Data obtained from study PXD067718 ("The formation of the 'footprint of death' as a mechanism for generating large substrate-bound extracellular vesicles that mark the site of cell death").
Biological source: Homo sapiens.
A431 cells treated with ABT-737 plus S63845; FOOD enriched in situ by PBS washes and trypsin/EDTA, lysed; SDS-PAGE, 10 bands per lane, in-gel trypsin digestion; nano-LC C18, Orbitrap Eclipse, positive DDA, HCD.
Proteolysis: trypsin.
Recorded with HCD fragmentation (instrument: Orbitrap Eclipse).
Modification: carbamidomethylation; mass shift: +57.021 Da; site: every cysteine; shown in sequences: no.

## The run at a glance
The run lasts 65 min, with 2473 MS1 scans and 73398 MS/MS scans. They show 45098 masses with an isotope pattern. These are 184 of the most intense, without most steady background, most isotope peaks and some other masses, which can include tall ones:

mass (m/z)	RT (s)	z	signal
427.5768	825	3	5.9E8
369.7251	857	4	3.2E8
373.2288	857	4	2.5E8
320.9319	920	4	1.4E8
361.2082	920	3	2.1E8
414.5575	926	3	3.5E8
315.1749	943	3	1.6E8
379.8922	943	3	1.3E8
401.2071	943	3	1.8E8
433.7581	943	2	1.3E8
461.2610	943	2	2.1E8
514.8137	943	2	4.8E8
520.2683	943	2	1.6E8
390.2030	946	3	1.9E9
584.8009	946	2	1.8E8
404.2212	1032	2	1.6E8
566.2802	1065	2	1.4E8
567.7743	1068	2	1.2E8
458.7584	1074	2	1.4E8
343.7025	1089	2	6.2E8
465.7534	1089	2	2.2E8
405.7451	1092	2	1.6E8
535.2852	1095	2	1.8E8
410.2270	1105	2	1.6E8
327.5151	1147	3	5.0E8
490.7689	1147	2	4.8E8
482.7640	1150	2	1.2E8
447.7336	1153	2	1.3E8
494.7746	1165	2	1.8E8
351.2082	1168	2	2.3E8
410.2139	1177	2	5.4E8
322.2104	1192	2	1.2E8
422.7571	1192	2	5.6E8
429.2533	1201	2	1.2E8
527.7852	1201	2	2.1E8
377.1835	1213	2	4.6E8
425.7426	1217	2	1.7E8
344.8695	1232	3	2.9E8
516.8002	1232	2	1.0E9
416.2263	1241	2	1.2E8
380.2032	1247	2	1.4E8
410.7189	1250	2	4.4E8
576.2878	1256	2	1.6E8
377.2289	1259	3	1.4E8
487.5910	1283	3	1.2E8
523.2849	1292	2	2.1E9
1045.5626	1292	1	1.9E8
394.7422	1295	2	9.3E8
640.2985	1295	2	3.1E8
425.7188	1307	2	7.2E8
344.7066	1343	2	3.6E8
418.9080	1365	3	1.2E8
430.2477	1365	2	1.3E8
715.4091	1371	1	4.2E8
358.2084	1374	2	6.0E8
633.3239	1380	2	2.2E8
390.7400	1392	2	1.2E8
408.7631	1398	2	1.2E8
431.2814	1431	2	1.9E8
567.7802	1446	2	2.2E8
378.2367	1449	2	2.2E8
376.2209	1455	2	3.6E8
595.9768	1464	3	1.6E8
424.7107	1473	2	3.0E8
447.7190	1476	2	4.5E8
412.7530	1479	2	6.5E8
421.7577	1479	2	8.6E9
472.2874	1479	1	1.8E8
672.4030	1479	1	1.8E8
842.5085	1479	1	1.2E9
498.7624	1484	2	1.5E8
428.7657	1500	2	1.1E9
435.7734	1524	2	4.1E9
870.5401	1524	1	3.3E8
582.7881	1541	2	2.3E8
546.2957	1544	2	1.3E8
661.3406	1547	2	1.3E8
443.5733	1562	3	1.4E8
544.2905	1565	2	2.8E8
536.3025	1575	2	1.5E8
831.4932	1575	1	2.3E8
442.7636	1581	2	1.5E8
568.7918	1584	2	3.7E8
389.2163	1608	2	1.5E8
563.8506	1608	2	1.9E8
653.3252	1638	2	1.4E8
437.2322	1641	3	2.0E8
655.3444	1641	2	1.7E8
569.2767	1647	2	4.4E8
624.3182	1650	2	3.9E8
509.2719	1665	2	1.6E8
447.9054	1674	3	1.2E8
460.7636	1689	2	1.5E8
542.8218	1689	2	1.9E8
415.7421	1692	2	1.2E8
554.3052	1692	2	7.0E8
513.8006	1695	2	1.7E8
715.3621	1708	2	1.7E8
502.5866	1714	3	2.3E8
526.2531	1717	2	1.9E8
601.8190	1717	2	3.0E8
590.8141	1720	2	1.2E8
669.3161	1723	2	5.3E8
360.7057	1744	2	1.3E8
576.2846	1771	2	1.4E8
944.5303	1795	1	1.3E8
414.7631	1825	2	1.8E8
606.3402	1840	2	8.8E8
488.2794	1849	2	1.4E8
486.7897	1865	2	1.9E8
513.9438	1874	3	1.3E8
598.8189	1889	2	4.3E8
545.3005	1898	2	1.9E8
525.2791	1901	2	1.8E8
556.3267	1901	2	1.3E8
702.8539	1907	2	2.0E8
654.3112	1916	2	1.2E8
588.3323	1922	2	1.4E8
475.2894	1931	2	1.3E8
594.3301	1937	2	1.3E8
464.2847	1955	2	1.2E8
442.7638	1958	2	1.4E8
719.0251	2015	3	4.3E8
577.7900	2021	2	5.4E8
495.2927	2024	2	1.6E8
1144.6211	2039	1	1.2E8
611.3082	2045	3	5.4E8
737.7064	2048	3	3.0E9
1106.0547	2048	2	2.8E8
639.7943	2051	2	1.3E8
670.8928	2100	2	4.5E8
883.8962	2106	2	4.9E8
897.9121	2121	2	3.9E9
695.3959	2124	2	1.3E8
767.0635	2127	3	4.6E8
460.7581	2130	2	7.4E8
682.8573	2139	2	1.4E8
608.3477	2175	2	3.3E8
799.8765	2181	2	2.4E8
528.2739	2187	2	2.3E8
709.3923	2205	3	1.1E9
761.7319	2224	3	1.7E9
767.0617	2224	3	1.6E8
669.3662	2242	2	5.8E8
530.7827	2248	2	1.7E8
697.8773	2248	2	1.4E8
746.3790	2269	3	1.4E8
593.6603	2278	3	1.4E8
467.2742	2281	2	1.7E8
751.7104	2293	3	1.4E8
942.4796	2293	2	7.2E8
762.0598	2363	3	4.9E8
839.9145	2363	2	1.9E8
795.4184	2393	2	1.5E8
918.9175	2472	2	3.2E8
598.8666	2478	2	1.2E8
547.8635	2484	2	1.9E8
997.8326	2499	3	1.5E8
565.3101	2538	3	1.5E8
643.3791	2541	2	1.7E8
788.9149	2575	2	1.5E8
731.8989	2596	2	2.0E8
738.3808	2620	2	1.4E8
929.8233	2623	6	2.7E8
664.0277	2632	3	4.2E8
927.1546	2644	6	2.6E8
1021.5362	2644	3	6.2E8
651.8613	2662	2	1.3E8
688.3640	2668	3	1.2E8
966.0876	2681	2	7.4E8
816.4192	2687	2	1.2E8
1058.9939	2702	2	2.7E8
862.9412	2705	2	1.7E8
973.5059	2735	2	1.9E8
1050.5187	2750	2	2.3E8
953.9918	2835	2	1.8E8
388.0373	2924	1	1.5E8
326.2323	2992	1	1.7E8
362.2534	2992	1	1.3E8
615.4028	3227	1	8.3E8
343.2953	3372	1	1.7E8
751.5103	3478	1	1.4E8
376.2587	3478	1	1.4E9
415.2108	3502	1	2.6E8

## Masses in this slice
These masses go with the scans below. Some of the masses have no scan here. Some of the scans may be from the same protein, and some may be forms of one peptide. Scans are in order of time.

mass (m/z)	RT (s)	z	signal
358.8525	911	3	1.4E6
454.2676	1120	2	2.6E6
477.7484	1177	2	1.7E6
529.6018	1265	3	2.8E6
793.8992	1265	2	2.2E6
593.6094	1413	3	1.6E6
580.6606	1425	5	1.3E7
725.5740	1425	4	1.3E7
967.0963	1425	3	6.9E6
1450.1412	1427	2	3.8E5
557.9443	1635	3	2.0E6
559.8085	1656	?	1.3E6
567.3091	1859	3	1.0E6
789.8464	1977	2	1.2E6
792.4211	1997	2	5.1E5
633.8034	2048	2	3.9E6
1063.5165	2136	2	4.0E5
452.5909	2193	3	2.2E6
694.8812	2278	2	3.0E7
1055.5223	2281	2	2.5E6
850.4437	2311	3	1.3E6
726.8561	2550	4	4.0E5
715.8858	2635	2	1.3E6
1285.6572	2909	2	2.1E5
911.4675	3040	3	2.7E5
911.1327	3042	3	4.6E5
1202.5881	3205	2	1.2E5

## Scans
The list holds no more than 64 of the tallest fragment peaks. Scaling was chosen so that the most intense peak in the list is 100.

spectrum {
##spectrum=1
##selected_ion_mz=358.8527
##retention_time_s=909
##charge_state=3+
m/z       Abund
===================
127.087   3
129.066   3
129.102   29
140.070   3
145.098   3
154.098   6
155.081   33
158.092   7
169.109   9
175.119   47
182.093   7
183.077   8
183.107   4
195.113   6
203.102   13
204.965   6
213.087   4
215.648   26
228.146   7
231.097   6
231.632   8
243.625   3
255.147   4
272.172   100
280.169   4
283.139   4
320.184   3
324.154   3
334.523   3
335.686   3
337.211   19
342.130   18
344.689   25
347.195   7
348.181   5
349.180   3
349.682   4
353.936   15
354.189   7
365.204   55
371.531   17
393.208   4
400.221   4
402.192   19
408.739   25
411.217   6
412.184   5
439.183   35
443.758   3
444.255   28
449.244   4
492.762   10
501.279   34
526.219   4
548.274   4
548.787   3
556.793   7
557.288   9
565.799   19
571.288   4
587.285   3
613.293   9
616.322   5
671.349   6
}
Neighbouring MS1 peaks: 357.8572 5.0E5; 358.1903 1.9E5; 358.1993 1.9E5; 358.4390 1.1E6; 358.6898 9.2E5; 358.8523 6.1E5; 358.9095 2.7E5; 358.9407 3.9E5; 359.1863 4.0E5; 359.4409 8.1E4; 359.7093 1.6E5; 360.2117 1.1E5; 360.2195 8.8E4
Putative peptide: RAHPPEDPR
Confidence: 98%
From: Zinc finger protein ubi-d4 (DPF2, Q92785)
Assignments: 158.09 (y1-NH3), 175.12 (y1), 183.11 (b3^2), 195.11 (int(PP)), 213.09 (int(DP)), 228.15 (b2), 231.63 (b4^2), 255.15 (y2-NH3), 272.17 (y2), 283.14 (y7^3), 324.15 (int(PPE)), 337.21 (a3), 342.13 (int(PED)), 347.20 (b3-H2O), 348.18 (b3-NH3), 365.20 (b3), 402.19 (b7^2), 439.18 (int(PPED)), 613.29 (y5)

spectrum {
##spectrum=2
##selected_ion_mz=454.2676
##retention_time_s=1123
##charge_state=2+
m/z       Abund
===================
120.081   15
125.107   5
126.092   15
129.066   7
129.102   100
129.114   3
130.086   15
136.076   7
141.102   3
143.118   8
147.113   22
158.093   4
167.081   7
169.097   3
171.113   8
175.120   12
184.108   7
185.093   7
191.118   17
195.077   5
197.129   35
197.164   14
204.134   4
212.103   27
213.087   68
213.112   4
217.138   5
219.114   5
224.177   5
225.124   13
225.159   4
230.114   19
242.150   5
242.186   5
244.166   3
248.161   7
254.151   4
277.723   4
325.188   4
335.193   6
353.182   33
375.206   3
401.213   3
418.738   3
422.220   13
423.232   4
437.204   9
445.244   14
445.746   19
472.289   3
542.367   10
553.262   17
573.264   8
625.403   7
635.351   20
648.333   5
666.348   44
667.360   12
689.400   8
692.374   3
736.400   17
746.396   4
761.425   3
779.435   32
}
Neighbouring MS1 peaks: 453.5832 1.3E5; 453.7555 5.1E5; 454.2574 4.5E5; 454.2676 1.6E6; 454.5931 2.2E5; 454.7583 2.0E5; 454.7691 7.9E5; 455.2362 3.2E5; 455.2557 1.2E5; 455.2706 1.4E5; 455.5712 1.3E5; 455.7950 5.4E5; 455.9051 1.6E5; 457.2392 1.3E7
Putative peptide: KLLMSSTK
Confidence: 99%
From: Exosome complex component RRP46 (EXOSC5, Q9NQT4)
Assignments: 129.10 (y1-H2O), 130.09 (y1-NH3), 147.11 (y1), 224.18 (b2-H2O), 225.16 (b2-NH3), 242.19 (b2), 248.16 (y2), 335.19 (y3), 422.22 (y4), 553.26 (y5), 648.33 (y6-H2O), 666.35 (y6), 761.43 (b7), 779.44 (y7)

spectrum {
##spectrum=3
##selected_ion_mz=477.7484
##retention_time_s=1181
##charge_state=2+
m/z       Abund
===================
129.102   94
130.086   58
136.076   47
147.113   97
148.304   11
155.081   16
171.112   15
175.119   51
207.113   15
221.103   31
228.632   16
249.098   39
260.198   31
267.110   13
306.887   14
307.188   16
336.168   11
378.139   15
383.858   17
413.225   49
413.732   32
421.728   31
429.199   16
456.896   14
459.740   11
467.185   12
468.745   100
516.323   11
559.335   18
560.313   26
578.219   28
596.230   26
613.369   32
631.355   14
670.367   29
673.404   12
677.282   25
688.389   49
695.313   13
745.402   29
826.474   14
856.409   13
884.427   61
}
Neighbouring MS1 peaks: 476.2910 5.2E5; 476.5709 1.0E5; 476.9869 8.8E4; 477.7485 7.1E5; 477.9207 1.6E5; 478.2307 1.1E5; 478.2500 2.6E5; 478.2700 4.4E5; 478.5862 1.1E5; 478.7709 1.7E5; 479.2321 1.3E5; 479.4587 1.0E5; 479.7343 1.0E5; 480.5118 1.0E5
Putative peptide: [Acetyl]-SHEAEVLK
Confidence: 90%
From: Stathmin (STMN1, P16949)
Assignments: 129.10 (y1-H2O), 130.09 (y1-NH3), 147.11 (y1), 249.10 (b2-H2O), 260.20 (y2), 267.11 (b2), 378.14 (b3-H2O), 413.23 (y7^2), 429.20 (int(EAEV)), 467.19 (b4), 468.75 (prec-H2O^2), 559.34 (y5), 578.22 (b5-H2O), 596.23 (b5), 670.37 (y6-H2O), 677.28 (b6-H2O), 688.39 (y6), 695.31 (b6)

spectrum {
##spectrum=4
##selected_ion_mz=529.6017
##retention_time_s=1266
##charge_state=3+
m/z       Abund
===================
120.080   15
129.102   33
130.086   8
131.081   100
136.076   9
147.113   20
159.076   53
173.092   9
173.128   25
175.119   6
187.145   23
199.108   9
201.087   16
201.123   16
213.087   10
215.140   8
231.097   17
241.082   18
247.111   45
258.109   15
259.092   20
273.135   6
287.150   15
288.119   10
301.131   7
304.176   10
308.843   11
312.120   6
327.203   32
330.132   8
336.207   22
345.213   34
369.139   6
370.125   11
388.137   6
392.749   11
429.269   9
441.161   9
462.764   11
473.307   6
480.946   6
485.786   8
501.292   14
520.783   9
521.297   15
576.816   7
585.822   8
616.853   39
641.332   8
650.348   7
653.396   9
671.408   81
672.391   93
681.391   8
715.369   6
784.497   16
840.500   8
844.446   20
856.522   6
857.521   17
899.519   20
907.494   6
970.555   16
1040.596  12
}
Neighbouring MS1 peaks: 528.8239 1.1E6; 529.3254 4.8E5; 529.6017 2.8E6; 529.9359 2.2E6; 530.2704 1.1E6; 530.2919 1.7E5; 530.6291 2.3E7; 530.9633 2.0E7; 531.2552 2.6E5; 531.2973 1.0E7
Putative peptide: SAEEEAADLPTKPTK
Confidence: 99%
From: PEST proteolytic signal-containing nuclear protein (PCNP, Q8WW12)
Assignments: 129.10 (y1-H2O), 130.09 (y1-NH3), 131.08 (a2), 147.11 (y1), 159.08 (b2), 173.09 (int(AE-CO)), 199.11 (int(PT)), 201.09 (int(AE)), 231.10 (int(EE-CO)), 241.08 (int(EE-H2O)), 258.11 (int(AAD)), 259.09 (int(EE)), 288.12 (b3), 312.12 (int(AEE-H2O)), 327.20 (y3-H2O), 330.13 (int(AEE)), 336.21 (y6^2), 345.21 (y3), 370.13 (int(EEE-H2O)), 388.14 (int(EEE)), 392.75 (y7^2), 473.31 (y4), 485.79 (y9^2), 521.30 (y10^2), 576.82 (y11-H2O^2), 585.82 (y11^2), 641.33 (y12-H2O^2), 650.35 (y12^2), 653.40 (y6-H2O), 671.41 (y6), 784.50 (y7), 899.52 (y8), 970.56 (y9)

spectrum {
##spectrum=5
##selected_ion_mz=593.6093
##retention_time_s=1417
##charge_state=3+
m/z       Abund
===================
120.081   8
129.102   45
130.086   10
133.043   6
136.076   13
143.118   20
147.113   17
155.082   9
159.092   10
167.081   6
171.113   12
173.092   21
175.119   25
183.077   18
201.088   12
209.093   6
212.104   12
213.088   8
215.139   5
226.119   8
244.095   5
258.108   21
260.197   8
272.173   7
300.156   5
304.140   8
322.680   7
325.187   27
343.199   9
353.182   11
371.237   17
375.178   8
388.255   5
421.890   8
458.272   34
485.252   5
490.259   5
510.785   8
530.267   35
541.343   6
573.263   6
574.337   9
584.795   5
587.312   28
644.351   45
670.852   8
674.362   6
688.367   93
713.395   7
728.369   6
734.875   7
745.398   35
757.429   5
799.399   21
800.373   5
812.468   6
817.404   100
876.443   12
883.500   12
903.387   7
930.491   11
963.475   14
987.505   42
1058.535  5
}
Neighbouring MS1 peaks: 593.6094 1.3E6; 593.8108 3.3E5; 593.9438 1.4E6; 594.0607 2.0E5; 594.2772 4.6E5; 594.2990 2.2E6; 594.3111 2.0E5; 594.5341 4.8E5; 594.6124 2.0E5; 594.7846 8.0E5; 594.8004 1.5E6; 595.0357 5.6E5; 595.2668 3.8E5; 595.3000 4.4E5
Putative peptide: NKSNEDQSMGNWQIK
Confidence: 99%
From: Prelamin-A/C (LMNA, P02545)
Assignments: 129.10 (y1-H2O), 130.09 (y1-NH3), 147.11 (y1), 159.09 (Imm-W), 226.12 (b2-NH3), 260.20 (y2), 388.26 (y3), 573.26 (b5), 574.34 (y4), 728.37 (y6-NH3), 745.40 (y6), 876.44 (y7), 903.39 (b8), 963.48 (y8)

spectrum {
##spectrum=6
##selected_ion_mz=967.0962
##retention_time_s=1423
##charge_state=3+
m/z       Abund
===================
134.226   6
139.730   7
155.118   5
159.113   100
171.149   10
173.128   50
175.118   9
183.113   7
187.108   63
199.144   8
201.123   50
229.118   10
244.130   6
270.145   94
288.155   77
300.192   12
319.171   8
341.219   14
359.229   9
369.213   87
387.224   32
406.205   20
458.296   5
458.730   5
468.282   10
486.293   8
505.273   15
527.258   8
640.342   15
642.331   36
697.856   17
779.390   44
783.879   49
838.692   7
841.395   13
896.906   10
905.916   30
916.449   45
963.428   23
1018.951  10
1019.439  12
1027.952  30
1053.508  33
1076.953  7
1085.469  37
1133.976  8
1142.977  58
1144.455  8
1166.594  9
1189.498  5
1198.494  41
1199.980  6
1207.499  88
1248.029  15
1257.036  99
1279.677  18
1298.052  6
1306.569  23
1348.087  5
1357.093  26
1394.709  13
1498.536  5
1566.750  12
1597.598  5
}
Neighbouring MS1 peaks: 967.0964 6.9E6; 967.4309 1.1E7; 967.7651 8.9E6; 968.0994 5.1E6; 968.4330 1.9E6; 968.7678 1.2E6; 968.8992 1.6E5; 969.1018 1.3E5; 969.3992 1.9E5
Putative peptide: SVTVVEDDEDEDGDDLLHHHHVSGSR
Confidence: 99%
From: a variant or close relative of Prelamin-A/C (LMNA, P02545)
Assignments: 159.11 (a2), 171.15 (int(VV-CO)), 173.13 (int(VT-CO)), 175.12 (y1), 183.11 (int(VT-H2O)), 187.11 (b2), 199.14 (int(VV)), 201.12 (int(VT)), 229.12 (int(VE)), 244.13 (int(VSG)), 270.15 (b3-H2O), 288.16 (b3), 300.19 (int(VTV)), 319.17 (y3), 359.23 (a4), 369.21 (b4-H2O), 387.22 (b4), 406.21 (y4), 458.30 (a5), 458.73 (y8^2), 468.28 (b5-H2O), 486.29 (b5), 505.27 (y5), 527.26 (y9^2), 640.34 (y11^2), 642.33 (y6), 697.86 (y12^2), 779.39 (y7), 783.88 (y14^2), 841.40 (y15^2), 896.91 (y16-H2O^2), 905.92 (y16^2), 916.45 (y8), 963.43 (y17^2), 1018.95 (y18-H2O^2), 1019.44 (y18-NH3^2), 1027.95 (y18^2), 1053.51 (y9), 1076.95 (y19-NH3^2), 1085.47 (y19^2), 1133.98 (y20-H2O^2), 1142.98 (y20^2), 1166.59 (y10), 1198.49 (y21-H2O^2), 1207.50 (y21^2), 1248.03 (y22-H2O^2), 1257.04 (y22^2), 1279.68 (y11), 1298.05 (y23-NH3^2), 1306.57 (y23^2), 1348.09 (y24-H2O^2), 1357.09 (y24^2), 1394.71 (y12), 1566.75 (y14)

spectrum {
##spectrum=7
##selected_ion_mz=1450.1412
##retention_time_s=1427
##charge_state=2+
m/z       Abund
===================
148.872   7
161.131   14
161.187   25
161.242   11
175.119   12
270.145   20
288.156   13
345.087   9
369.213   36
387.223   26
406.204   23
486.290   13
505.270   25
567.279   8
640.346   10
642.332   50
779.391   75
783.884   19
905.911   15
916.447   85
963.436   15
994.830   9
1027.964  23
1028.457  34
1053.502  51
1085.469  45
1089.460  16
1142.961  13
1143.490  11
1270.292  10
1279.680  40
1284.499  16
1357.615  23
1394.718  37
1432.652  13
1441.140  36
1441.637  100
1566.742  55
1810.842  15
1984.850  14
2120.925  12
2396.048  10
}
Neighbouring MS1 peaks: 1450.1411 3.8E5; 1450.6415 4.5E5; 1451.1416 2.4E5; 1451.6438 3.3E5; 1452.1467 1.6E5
The same neutral mass as scan 6, at another charge and at about the same time. The peaks in common include that scan's y12, y14, y14^2, y16^2, y17^2, y18^2, y19^2 and y20^2.
Putative peptide: SVTVVEDDEDEDGDDLLHHHHVSGSR
Confidence: 99%
From: a variant or close relative of Prelamin-A/C (LMNA, P02545)
Assignments: 175.12 (y1), 270.15 (b3-H2O), 288.16 (b3), 369.21 (b4-H2O), 387.22 (b4), 406.20 (y4), 486.29 (b5), 505.27 (y5), 642.33 (y6), 779.39 (y7), 783.88 (y14^2), 905.91 (y16^2), 916.45 (y8), 963.44 (y17^2), 1027.96 (y18^2), 1028.46 (y18^2 isotope), 1053.50 (y9), 1085.47 (y19^2), 1089.46 (b10), 1142.96 (y20^2), 1279.68 (y11), 1394.72 (y12), 1441.14 (prec-H2O^2), 1441.64 (prec-NH3^2), 1566.74 (y14), 1810.84 (y16), 2120.93 (b19)

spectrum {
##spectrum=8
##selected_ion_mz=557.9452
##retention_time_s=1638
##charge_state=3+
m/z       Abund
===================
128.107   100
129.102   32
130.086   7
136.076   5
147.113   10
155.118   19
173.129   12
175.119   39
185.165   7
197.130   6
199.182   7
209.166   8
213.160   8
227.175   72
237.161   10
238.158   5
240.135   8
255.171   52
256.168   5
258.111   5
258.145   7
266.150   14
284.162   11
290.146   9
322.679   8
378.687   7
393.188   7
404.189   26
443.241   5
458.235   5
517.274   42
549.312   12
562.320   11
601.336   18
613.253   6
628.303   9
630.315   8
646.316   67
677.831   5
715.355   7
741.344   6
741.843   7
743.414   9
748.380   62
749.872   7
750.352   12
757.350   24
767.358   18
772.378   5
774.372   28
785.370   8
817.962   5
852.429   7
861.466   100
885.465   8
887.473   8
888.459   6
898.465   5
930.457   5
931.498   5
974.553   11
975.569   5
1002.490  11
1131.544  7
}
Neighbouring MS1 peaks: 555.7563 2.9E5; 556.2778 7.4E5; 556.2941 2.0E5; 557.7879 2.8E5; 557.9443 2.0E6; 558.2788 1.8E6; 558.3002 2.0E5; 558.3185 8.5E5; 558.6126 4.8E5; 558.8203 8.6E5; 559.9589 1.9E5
Putative peptide: [Acetyl]-LQEKEDLQELNDR
Confidence: 85%
Not ruled out: other [15%]
From: Prelamin-A/C (LMNA, P02545)
Assignments: 128.11 (a1), 175.12 (y1), 240.14 (int(EK-H2O)), 256.17 (a2), 258.11 (int(QE)), 258.15 (int(EK)), 266.15 (b2-H2O), 284.16 (b2), 290.15 (y2), 378.69 (y6-H2O^2), 393.19 (b6^2), 404.19 (y3), 517.27 (y4), 628.30 (y5-H2O), 630.32 (y10^2), 646.32 (y5), 750.35 (y12-NH3^2), 757.35 (y6-NH3), 767.36 (b6-H2O), 774.37 (y6), 785.37 (b6), 898.47 (b7), 1002.49 (y8), 1131.54 (y9)

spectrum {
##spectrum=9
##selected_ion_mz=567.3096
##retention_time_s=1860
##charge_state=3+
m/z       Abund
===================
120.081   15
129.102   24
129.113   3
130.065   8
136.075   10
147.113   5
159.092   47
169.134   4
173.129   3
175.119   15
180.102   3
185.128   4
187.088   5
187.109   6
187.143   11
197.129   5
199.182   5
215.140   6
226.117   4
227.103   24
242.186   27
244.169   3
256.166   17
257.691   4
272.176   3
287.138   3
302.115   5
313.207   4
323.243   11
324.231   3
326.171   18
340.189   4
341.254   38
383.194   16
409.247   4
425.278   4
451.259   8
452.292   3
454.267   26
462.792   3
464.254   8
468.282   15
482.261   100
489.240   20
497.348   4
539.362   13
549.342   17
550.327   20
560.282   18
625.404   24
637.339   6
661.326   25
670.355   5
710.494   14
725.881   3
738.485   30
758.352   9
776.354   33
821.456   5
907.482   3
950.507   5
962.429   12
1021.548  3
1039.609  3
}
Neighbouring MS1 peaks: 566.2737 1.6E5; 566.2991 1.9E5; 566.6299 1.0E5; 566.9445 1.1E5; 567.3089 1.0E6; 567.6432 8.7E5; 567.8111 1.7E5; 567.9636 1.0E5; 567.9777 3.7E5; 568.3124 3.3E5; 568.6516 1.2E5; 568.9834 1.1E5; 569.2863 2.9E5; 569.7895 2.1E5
Putative peptide: RVKLQIWDTAGQER
Confidence: 90%
From: Ras-related protein Rab-43 (RAB43, Q86YS6) (or a close relative)
Assignments: 120.08 (b2-NH3^2), 129.11 (a1), 159.09 (Imm-W), 175.12 (y1), 287.14 (y2-NH3), 313.21 (b5^2), 341.25 (int(VKL)), 462.79 (b7^2), 489.24 (y4), 497.35 (b4), 560.28 (y5), 625.40 (b5), 661.33 (y6), 738.49 (b6), 758.35 (y7-H2O), 776.35 (y7), 962.43 (y8), 1039.61 (b8)

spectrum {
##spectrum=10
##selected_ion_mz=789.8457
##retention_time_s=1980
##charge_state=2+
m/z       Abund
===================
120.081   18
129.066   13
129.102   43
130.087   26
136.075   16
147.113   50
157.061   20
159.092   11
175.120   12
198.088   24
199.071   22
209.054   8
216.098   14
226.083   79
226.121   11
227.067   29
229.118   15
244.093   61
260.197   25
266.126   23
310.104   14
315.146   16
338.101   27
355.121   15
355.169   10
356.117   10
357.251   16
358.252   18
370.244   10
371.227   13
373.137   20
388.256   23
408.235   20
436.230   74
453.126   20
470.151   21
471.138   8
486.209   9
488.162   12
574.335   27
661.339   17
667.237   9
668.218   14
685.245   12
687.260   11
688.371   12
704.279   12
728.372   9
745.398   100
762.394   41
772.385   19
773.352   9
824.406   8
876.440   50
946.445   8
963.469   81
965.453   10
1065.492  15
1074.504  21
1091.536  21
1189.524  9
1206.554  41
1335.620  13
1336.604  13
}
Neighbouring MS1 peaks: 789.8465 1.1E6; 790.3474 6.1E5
Compared with scan 5, this peptide measures about 200.13 Da lighter. Shared peaks include scan 5's y1, y2, y3, y4, y6, y7 and y8. Shifted by that mass: that scan's b5 to 373.14 (b3 here).
Putative peptide: [Acetyl]-SNEDQSMGNWQIK
Confidence: 65%
Not ruled out: other [35%]
From: Prelamin-A/C (LMNA, P02545), if the peptide is right
Assignments: 129.10 (y1-H2O), 130.09 (y1-NH3), 147.11 (y1), 159.09 (Imm-W), 216.10 (a2), 226.08 (b2-H2O), 227.07 (b2-NH3), 244.09 (b2), 260.20 (y2), 315.15 (int(WQ)), 355.12 (b3-H2O), 370.24 (y3-H2O), 371.23 (y3-NH3), 373.14 (b3), 388.26 (y3), 470.15 (b4-H2O), 471.14 (b4-NH3), 486.21 (int(GNWQ)), 488.16 (b4), 574.34 (y4), 685.25 (b6-H2O), 688.37 (y5), 728.37 (y6-NH3), 745.40 (y6), 876.44 (y7), 946.45 (y8-NH3), 963.47 (y8), 1074.50 (y9-NH3), 1091.54 (y9), 1189.52 (y10-NH3), 1206.55 (y10)

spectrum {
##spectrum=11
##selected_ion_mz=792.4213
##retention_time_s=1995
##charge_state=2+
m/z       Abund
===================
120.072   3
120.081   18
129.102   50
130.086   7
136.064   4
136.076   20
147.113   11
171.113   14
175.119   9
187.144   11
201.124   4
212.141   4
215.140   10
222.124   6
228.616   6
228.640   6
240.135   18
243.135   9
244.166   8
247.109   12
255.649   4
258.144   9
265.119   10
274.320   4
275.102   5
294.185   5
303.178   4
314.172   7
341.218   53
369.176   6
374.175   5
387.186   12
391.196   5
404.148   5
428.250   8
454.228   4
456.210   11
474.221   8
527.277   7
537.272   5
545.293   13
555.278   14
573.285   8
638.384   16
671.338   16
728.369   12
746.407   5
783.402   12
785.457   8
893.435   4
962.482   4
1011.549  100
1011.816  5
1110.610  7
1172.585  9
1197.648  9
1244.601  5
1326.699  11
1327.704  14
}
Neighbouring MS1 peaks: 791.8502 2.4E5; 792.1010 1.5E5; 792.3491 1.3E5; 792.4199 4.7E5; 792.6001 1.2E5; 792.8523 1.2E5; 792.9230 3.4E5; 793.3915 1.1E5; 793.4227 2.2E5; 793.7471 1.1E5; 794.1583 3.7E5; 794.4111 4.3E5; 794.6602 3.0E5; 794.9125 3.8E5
Putative peptide: [Acetyl]-SKESVPEFPLSPPK
Confidence: 90%
From: Stathmin (STMN1, P16949)
Assignments: 120.08 (Imm-F), 129.10 (y1-H2O), 130.09 (y1-NH3), 147.11 (y1), 201.12 (int(LS)), 240.14 (b2-H2O), 244.17 (y2), 258.14 (b2), 341.22 (y3), 369.18 (b3-H2O), 387.19 (b3), 391.20 (b7-H2O^2), 428.25 (y4), 456.21 (b4-H2O), 474.22 (b4), 545.29 (a5), 555.28 (b5-H2O), 573.29 (b5), 638.38 (y6), 671.34 (int(PEFPLS)), 783.40 (prec-H2O^2), 785.46 (y7), 1011.55 (y9), 1110.61 (y10), 1197.65 (y11), 1326.70 (y12), 1327.70 (y12 isotope)

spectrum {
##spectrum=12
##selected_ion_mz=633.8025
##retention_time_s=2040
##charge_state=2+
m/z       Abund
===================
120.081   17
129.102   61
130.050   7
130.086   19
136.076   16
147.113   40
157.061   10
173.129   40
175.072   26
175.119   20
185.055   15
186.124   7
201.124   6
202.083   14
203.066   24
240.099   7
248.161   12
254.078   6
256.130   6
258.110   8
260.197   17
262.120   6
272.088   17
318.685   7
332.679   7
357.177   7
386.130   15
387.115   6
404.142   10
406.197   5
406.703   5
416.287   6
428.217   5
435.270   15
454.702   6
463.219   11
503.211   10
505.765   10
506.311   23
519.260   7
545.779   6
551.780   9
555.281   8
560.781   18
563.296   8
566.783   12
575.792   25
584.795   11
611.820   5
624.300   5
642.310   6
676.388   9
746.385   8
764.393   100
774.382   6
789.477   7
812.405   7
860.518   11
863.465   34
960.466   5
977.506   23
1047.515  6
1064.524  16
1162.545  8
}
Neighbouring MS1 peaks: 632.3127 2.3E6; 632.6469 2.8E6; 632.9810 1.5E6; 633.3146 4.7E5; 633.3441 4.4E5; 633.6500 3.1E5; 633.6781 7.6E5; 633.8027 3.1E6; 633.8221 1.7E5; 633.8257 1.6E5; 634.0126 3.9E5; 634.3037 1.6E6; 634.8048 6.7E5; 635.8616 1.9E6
Putative peptide: DSSNVEEAFLR
Confidence: 99%
From: Ras-related protein Rab-43 (RAB43, Q86YS6)
Assignments: 120.08 (Imm-F), 175.07 (a2), 175.12 (y1), 185.06 (b2-H2O), 202.08 (int(SN)), 203.07 (b2), 272.09 (b3-H2O), 386.13 (b4-H2O), 387.12 (b4-NH3), 404.14 (b4), 435.27 (y3), 503.21 (b5), 506.31 (y4), 746.39 (y6-H2O), 764.39 (y6), 863.47 (y7), 977.51 (y8), 1047.52 (y9-NH3)

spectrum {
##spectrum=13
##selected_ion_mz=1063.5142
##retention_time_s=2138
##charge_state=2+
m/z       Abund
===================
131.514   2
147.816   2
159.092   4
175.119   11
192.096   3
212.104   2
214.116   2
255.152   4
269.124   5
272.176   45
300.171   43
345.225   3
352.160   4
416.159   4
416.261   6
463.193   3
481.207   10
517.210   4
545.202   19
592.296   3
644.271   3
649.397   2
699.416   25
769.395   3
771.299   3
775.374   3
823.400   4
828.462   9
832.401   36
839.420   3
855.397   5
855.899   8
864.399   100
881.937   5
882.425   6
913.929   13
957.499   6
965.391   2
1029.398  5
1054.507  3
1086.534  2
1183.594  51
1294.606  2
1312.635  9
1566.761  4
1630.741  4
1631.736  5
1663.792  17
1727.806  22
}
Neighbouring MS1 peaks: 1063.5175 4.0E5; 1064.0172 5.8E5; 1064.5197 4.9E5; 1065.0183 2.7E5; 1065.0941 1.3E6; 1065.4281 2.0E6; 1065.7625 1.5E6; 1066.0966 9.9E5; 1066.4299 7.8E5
Putative peptide: WIVPGGGM[Oxidation]EPEEEPSVAAVR
Confidence: 99%
From: Diphosphoinositol polyphosphate phosphohydrolase 1 (NUDT3, O95989)
Assignments: 159.09 (Imm-W), 175.12 (y1), 212.10 (int(PGG)), 269.12 (int(PGGG)), 272.18 (a2), 300.17 (b2), 345.23 (y3), 416.16 (int(PGGGM[Oxidation])), 416.26 (y4), 545.20 (int(PGGGM[Oxidation]E)), 592.30 (y11^2), 699.42 (y7), 828.46 (y8), 832.40 (y17-CH4SO^2), 855.40 (y17-H2O^2), 855.90 (y17-H2O^2 isotope), 864.40 (y17^2), 881.94 (y18-CH4SO^2), 913.93 (y18^2), 957.50 (y9), 1054.51 (prec-H2O^2), 1086.53 (y10), 1183.59 (y11), 1312.64 (y12), 1630.74 (y16), 1631.74 (y16 isotope), 1663.79 (y17-CH4SO), 1727.81 (y17)

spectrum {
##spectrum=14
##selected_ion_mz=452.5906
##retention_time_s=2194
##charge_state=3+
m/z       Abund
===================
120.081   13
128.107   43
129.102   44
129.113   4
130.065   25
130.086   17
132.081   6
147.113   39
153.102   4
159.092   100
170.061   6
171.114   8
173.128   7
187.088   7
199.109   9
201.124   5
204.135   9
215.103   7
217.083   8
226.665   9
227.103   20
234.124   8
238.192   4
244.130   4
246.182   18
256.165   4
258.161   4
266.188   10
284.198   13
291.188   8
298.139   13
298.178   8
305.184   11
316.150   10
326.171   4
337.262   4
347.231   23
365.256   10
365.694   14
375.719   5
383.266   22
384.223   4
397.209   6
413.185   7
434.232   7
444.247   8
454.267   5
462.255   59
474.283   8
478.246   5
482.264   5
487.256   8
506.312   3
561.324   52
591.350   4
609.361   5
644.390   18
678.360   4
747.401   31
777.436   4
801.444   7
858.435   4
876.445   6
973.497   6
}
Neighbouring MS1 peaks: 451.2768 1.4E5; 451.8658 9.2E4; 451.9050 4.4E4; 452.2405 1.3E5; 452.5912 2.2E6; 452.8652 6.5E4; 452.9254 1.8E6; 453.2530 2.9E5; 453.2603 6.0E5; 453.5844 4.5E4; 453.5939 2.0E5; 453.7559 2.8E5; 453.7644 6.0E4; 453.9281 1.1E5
Putative peptide: FAASLISGVLSYK
Confidence: 35%
Not ruled out: TPIKNEPIDLSK isolated at M+1 [5%]; other [60%]
Another sequence also explains some of the peaks.
From: Choline O-acetyltransferase (CHAT, P28329), if the peptide is right
Assignments (best match): 120.08 (Imm-F), 129.10 (y1-H2O), 130.09 (y1-NH3), 147.11 (y1), 199.11 (y3^2), 305.18 (y5^2), 397.21 (y3), 591.35 (y5-H2O), 609.36 (y5), 747.40 (b8)

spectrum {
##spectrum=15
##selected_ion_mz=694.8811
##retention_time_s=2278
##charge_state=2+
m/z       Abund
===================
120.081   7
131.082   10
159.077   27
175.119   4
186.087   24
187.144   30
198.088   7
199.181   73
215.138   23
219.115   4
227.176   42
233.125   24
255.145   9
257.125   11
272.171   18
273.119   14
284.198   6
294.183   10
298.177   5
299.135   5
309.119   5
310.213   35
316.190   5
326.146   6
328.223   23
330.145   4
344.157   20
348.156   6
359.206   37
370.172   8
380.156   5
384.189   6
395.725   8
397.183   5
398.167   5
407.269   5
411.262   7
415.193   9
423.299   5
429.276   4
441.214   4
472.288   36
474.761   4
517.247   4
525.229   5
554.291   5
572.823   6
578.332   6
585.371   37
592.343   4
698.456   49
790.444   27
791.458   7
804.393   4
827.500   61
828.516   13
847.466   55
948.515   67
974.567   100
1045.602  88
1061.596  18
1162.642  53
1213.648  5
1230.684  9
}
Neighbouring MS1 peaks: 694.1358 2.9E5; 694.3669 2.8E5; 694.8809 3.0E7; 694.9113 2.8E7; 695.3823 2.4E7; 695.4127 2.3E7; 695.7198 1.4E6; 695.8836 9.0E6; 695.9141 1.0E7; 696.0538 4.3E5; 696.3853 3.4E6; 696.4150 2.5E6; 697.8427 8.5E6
Putative peptide: ASGQAFELILSPR
Confidence: 99%
From: Stathmin (STMN1, P16949)
Assignments: 120.08 (Imm-F), 131.08 (a2), 159.08 (b2), 175.12 (y1), 186.09 (int(GQ)), 198.09 (b3-H2O), 219.12 (int(AF)), 255.15 (y2-NH3), 257.13 (int(GQA)), 272.17 (y2), 273.12 (int(SGQ)), 298.18 (int(LSP)), 326.15 (b4-H2O), 330.15 (int(AFE-H2O)), 344.16 (b4), 348.16 (int(AFE)), 359.21 (y3), 397.18 (b5-H2O), 398.17 (b5-NH3), 411.26 (int(ILSP)), 415.19 (b5), 472.29 (y4), 578.33 (y10-H2O^2), 585.37 (y5), 698.46 (y6), 804.39 (b8), 827.50 (y7), 974.57 (y8), 1045.60 (y9), 1213.65 (y11-NH3), 1230.68 (y11)
Apparently also in the isolation window: IITLTGPTNAIFK, 2+, precursor 694.91. Ions: 227.18 (b2), 294.18 (y2), 328.22 (b3), 407.27 (y3), 592.34 (y5), 790.44 (y7), 847.47 (y8), 948.52 (y9), 1061.60 (y10), 1162.64 (y11)

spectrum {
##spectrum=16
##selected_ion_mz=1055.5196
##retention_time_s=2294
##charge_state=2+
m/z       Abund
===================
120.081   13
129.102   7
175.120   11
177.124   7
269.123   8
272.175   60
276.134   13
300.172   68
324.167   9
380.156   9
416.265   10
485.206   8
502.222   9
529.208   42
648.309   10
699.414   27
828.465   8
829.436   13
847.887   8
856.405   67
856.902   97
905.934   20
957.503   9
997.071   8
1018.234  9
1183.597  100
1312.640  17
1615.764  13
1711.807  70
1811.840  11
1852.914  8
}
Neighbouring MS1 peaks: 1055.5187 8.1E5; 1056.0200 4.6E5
Against scan 13, the neutral mass is about 15.99 Da lighter. Recurring here: that scan's b2, y1, y4, y7, y8, y9, y11 and y12. Moved by the same mass, divided by the ion's charge: that scan's y17 to 1711.81, y17^2 to 856.41, y18^2 to 905.93.
Putative peptide: WIVPGGGMEPEEEPSVAAVR
Confidence: 90%
From: Diphosphoinositol polyphosphate phosphohydrolase 1 (NUDT3, O95989)
Assignments: 175.12 (y1), 269.12 (int(PGGG)), 272.18 (a2), 300.17 (b2), 416.27 (y4), 529.21 (int(PGGGME)), 648.31 (y12-NH3^2), 699.41 (y7), 828.47 (y8), 847.89 (y17-NH3^2), 856.41 (y17^2), 856.90 (y17^2 isotope), 905.93 (y18^2), 957.50 (y9), 1183.60 (y11), 1312.64 (y12), 1711.81 (y17)

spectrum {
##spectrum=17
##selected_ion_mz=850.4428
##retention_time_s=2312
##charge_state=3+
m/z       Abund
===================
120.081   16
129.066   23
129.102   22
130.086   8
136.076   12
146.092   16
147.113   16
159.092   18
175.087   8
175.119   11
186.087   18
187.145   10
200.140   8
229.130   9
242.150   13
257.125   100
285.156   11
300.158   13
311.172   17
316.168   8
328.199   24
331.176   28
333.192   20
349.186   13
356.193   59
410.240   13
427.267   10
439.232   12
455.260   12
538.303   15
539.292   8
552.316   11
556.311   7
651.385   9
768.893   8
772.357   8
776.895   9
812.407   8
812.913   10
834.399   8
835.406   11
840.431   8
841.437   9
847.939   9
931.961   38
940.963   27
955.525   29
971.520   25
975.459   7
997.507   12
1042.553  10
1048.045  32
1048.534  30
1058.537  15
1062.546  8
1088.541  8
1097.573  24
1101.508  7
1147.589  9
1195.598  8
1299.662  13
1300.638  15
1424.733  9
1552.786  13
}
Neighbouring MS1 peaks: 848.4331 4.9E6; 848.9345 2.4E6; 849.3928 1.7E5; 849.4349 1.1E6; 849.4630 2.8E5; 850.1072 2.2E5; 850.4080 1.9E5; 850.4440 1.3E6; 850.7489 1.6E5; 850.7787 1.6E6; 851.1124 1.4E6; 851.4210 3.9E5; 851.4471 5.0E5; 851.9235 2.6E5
Putative peptide: AGQVVTIWAAGAGATH[Oxidation]SPPTDLVWK
Confidence: 20%
Not ruled out: AGQVVTIWAAGAGATHSPPTDLVW[Oxidation]K [20%]; AGQVVTIWAAGAGATHSP[Oxidation]PTDLVWK [20%]; AGQVVTIWAAGAGATHSPP[Oxidation]TDLVWK [15%]; other [25%]
The fragments leave the site open.
From: Prelamin-A/C (LMNA, P02545), if the peptide is right
Assignments (best match): 129.07 (b2), 129.10 (y1-H2O), 130.09 (y1-NH3), 147.11 (y1), 159.09 (Imm-W), 186.09 (int(GQ)), 229.13 (a3), 257.13 (b3), 285.16 (int(GQV)), 316.17 (y2-NH3), 328.20 (a4), 333.19 (y2), 356.19 (b4), 427.27 (a5), 455.26 (b5), 538.30 (b6-H2O), 539.29 (b6-NH3), 556.31 (b6), 651.39 (b7-H2O), 776.90 (y15^2), 812.41 (y16^2), 812.91 (y16^2 isotope), 841.44 (y7-NH3), 847.94 (y17^2), 931.96 (y18-H2O^2), 940.96 (y18^2), 955.53 (y8), 997.51 (y19^2), 1042.55 (y9), 1048.05 (y20^2), 1097.57 (y21^2), 1195.60 (y10), 1424.73 (y13), 1552.79 (y15)

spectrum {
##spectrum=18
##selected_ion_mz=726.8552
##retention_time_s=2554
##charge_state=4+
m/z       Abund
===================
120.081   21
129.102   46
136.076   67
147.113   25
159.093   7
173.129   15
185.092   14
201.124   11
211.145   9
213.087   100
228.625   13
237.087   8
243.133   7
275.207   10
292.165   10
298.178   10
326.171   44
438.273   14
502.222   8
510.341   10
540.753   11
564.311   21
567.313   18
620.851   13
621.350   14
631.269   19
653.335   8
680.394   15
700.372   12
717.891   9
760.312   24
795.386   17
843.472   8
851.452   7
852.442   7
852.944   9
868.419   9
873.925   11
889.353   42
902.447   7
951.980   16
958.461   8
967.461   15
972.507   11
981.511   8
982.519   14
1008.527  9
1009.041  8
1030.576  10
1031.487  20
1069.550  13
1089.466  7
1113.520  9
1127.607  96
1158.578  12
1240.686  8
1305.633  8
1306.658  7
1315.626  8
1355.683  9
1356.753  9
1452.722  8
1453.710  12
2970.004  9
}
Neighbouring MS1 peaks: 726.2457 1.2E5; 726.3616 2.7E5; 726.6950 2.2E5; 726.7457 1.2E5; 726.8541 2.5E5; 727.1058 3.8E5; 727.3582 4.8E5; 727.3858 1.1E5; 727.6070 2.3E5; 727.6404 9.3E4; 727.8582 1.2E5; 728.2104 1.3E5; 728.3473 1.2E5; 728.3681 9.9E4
Putative peptide: DRTEEEEISLIHFFGEEYLEYKK
Confidence: 99%
From: Protein-S-isoprenylcysteine O-methyltransferase (ICMT, O60725)
Assignments: 120.08 (Imm-F), 129.10 (y1-H2O), 136.08 (Imm-Y), 147.11 (y1), 275.21 (y2), 438.27 (y3), 502.22 (b4), 567.31 (y4), 631.27 (b5), 653.34 (y10^2), 680.39 (y5), 760.31 (b6), 795.39 (y12^2), 843.47 (y6), 873.93 (b14^2), 889.35 (b7), 902.45 (b15^2), 951.98 (y15^2), 972.51 (y7), 1008.53 (y16^2), 1031.49 (b17^2), 1089.47 (b9), 1158.58 (y9), 1305.63 (y10), 1315.63 (b11), 1452.72 (b12)

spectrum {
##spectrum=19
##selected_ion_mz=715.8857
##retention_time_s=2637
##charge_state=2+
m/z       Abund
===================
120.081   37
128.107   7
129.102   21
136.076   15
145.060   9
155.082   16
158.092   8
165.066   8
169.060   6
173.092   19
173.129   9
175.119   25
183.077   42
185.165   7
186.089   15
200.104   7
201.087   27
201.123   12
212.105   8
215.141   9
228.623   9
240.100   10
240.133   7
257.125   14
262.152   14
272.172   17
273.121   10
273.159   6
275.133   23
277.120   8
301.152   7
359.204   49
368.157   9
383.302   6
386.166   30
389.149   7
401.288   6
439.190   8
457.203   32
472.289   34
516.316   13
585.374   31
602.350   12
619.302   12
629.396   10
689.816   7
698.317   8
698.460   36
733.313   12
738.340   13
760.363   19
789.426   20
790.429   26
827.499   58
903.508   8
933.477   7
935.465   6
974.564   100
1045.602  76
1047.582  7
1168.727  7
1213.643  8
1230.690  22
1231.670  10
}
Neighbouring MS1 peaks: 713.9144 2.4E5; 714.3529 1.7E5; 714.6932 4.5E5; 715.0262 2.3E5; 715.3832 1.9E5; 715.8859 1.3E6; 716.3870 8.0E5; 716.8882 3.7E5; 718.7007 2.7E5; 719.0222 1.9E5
Against scan 15, the neutral mass is about 42.01 Da heavier. The peaks in common include scan 15's y3, y4, y5, y6, y7, y8, y9 and y11. Moved by the same mass: scan 15's b2 to 201.09, b4 to 386.17, b5 to 457.20.
Putative peptide: [Acetyl]-ASGQAFELILSPR
Confidence: 80%
Not ruled out: other [20%]
From: Stathmin (STMN1, P16949), if the peptide is right
Assignments: 120.08 (Imm-F), 145.06 (int(SG)), 158.09 (y1-NH3), 173.09 (a2), 173.13 (int(LS-CO)), 175.12 (y1), 183.08 (b2-H2O), 186.09 (int(GQ)), 200.10 (int(QA)), 201.09 (b2), 201.12 (int(LS)), 240.10 (b3-H2O), 257.13 (int(GQA)), 272.17 (y2), 273.12 (int(SGQ)), 277.12 (int(FE)), 359.20 (y3), 368.16 (b4-H2O), 386.17 (b4), 439.19 (b5-H2O), 457.20 (b5), 472.29 (y4), 585.37 (y5), 698.46 (y6), 733.31 (b7), 827.50 (y7), 974.56 (y8), 1045.60 (y9), 1213.64 (y11-NH3), 1230.69 (y11)

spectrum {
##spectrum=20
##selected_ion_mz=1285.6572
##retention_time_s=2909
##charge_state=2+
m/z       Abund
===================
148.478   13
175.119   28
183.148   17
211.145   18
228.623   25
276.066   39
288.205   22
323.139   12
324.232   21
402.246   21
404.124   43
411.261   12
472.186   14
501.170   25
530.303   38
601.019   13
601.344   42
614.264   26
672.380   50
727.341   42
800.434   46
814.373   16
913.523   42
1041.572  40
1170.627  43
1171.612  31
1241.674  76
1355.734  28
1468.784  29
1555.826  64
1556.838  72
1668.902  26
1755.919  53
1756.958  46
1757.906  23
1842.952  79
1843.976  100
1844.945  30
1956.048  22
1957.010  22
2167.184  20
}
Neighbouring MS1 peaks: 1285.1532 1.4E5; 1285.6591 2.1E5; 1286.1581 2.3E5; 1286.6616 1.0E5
Putative peptide: DCQPLLSSLSNLAEQLQAAQNLR isolated at M+1
Confidence: 99%
From: AFG2-interacting ribosome maturation factor (AIRIM, Q9NX04)
Assignments: 175.12 (y1), 183.15 (int(PL-CO)), 211.15 (int(PL)), 276.07 (b2), 288.21 (y2), 402.25 (y3), 404.12 (b3), 411.26 (int(PLLS)), 501.17 (b4), 530.30 (y4), 601.34 (y5), 614.26 (b5), 672.38 (y6), 727.34 (b6), 800.43 (y7), 814.37 (b7), 913.52 (y8), 1041.57 (y9), 1170.63 (y10), 1241.67 (y11), 1468.78 (y13), 1555.83 (y14), 1556.84 (y14 isotope), 1668.90 (y15), 1755.92 (y16), 1842.95 (y17), 1956.05 (y18)

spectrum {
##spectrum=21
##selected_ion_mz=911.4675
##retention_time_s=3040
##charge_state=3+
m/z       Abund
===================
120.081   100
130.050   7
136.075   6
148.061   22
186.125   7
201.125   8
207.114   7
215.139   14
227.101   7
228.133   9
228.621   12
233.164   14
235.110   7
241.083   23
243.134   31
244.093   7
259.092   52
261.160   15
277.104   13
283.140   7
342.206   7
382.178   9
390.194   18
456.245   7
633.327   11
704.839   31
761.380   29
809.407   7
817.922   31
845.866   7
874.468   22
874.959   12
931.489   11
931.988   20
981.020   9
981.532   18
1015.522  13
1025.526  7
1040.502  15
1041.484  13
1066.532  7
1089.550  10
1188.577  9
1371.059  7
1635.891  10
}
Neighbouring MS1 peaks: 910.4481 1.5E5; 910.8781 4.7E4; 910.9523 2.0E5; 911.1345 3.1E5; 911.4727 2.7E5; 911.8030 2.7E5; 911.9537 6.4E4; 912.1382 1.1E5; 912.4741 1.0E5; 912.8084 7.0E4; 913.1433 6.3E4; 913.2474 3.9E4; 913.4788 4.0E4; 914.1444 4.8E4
Putative peptide: ISKDEHQDLVQDILLNVSFFLEE isolated at M+1
Confidence: 99%
From: AFG2-interacting ribosome maturation factor (AIRIM, Q9NX04)
Assignments: 120.08 (Imm-F), 130.05 (y1-H2O), 148.06 (y1), 201.13 (b2), 207.11 (int(SF-CO)), 215.14 (int(LE-CO)), 228.13 (int(VQ)), 233.16 (int(FL-CO)), 235.11 (int(SF)), 243.13 (int(LE)), 244.09 (int(QD)), 259.09 (y2-H2O), 261.16 (int(FL)), 277.10 (y2), 342.21 (int(DIL)), 382.18 (int(SFF)), 390.19 (y3), 456.25 (int(QDLV)), 704.84 (b12^2), 761.38 (b13^2), 809.41 (b14-NH3^2), 817.92 (b14^2), 874.47 (b15^2), 931.49 (b16^2), 931.99 (b16^2 isotope), 981.02 (b17^2), 1015.52 (b18-H2O^2), 1066.53 (b9), 1089.55 (b19-NH3^2)

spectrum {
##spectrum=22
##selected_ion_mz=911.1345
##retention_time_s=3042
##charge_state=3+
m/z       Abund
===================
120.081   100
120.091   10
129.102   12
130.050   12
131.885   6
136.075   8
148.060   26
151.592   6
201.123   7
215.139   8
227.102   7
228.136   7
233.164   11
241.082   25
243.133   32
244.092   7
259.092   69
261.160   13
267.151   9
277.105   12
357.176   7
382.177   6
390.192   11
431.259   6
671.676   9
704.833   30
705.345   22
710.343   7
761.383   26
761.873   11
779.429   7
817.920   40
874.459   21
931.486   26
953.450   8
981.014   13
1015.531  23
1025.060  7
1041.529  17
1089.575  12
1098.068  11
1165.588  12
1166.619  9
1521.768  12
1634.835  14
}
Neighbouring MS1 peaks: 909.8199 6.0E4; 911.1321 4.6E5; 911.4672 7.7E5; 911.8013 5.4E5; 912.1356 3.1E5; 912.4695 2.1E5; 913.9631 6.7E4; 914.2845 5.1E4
Putative peptide: ISKDEHQDLVQDILLNVSFFLEE
Confidence: 99%
From: AFG2-interacting ribosome maturation factor (AIRIM, Q9NX04)
Assignments: 120.08 (Imm-F), 130.05 (y1-H2O), 148.06 (y1), 201.12 (b2), 215.14 (int(LE-CO)), 228.14 (int(VQ)), 233.16 (int(FL-CO)), 243.13 (int(LE)), 244.09 (int(QD)), 259.09 (y2-H2O), 261.16 (int(FL)), 277.11 (y2), 357.18 (int(QDL)), 382.18 (int(SFF)), 390.19 (y3), 704.83 (b12^2), 710.34 (b6), 761.38 (b13^2), 817.92 (b14^2), 874.46 (b15^2), 931.49 (b16^2), 953.45 (b8), 981.01 (b17^2), 1015.53 (b18-H2O^2), 1089.58 (b19-NH3^2), 1098.07 (b19^2), 1165.59 (b10), 1521.77 (b13), 1634.84 (b14)

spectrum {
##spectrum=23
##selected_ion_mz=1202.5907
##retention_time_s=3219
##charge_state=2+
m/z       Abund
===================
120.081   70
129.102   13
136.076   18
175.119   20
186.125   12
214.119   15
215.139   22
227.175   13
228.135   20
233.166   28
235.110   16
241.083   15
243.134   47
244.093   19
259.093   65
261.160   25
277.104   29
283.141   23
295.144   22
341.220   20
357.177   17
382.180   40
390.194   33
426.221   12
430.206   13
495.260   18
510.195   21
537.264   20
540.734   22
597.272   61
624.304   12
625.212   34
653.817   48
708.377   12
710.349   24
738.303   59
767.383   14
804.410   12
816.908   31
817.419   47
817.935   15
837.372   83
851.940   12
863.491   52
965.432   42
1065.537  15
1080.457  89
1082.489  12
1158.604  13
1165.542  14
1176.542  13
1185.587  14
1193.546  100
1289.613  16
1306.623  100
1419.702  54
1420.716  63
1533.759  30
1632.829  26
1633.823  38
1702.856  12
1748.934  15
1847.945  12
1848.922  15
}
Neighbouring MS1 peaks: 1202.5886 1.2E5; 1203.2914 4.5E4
Putative peptide: DEHQDLVQDILLNVSFFLEE isolated at M+1
Confidence: 99%
From: AFG2-interacting ribosome maturation factor (AIRIM, Q9NX04)
Assignments: 120.08 (Imm-F), 186.13 (int(NV-CO)), 214.12 (int(NV)), 215.14 (int(LE-CO)), 227.18 (int(IL)), 228.14 (int(VQ)), 233.17 (int(FL-CO)), 235.11 (int(SF)), 243.13 (int(LE)), 244.09 (int(QD)), 259.09 (y2-H2O), 261.16 (int(FL)), 277.10 (y2), 295.14 (int(FF)), 341.22 (int(LVQ)), 357.18 (int(QDL)), 390.19 (y3), 495.26 (int(SFFL)), 510.20 (b4), 537.26 (y4), 597.27 (b10^2), 625.21 (b5), 653.82 (b11^2), 710.35 (b12^2), 738.30 (b6), 767.38 (b13^2), 816.91 (b14^2), 837.37 (b7), 965.43 (b8), 1080.46 (b9), 1165.54 (a10), 1193.55 (b10), 1289.61 (b11-NH3), 1306.62 (b11), 1419.70 (b12), 1420.72 (y12-H2O), 1533.76 (b13), 1632.83 (b14), 1633.82 (b14 isotope), 1702.86 (b15-NH3), 1848.92 (b16-H2O)

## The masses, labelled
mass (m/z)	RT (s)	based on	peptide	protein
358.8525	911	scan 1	RAHPPEDPR	DPF2
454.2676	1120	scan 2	KLLMSSTK	EXOSC5
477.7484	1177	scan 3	[Acetyl]-SHEAEVLK	STMN1
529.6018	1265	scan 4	SAEEEAADLPTKPTK	PCNP
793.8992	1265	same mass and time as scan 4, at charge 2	SAEEEAADLPTKPTK	PCNP
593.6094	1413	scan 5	NKSNEDQSMGNWQIK	LMNA
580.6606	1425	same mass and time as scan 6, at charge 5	SVTVVEDDEDEDGDDLLHHHHVSGSR	a variant or close relative of LMNA
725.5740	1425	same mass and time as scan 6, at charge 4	SVTVVEDDEDEDGDDLLHHHHVSGSR	a variant or close relative of LMNA
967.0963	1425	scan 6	SVTVVEDDEDEDGDDLLHHHHVSGSR	a variant or close relative of LMNA
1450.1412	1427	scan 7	SVTVVEDDEDEDGDDLLHHHHVSGSR	a variant or close relative of LMNA
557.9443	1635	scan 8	[Acetyl]-LQEKEDLQELNDR	LMNA
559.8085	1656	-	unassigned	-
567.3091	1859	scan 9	RVKLQIWDTAGQER	RAB43 (or a close relative)
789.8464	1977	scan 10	[Acetyl]-SNEDQSMGNWQIK (uncertain)	LMNA, if the peptide is right
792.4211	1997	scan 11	[Acetyl]-SKESVPEFPLSPPK	STMN1
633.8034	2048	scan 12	DSSNVEEAFLR	RAB43
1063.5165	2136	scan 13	WIVPGGGM[Oxidation]EPEEEPSVAAVR	NUDT3
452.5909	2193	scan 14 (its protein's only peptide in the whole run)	FAASLISGVLSYK (only a guess)	CHAT, if the peptide is right (rests on one peptide)
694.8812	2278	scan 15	ASGQAFELILSPR	STMN1
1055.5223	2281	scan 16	WIVPGGGMEPEEEPSVAAVR	NUDT3
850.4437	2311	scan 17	AGQVVTIWAAGAGATH[Oxidation]SPPTDLVWK (only a guess)	LMNA, if the peptide is right
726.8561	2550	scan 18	DRTEEEEISLIHFFGEEYLEYKK	ICMT
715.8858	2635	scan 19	[Acetyl]-ASGQAFELILSPR (uncertain)	STMN1, if the peptide is right
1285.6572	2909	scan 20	DCQPLLSSLSNLAEQLQAAQNLR isolated at M+1	AIRIM
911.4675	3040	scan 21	ISKDEHQDLVQDILLNVSFFLEE isolated at M+1	AIRIM
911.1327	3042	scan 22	ISKDEHQDLVQDILLNVSFFLEE	AIRIM
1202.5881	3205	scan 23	DEHQDLVQDILLNVSFFLEE isolated at M+1	AIRIM

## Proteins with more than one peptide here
- Scans 3, 11 and 15: 3 peptides of Stathmin (STMN1, P16949). These scans cover residues 15-41 and 63-70 of its 149 residues. Scan 19 may belong here too.
- Scans 5, 6, 7 and 8: 3 peptides of Prelamin-A/C (LMNA, P02545) or of its close relatives. Scans 10 and 17 may belong here too.
- Scans 9 and 12: 2 peptides of Ras-related protein Rab-43 (RAB43, Q86YS6). These scans cover residues 66-79 and 165-175 of its 212 residues. 1 of the peptides could also come from a close relative.
- Scans 20, 21, 22 and 23: 3 peptides of AFG2-interacting ribosome maturation factor (AIRIM, Q9NX04). These scans cover residues 34-56 and 181-203 of its 203 residues.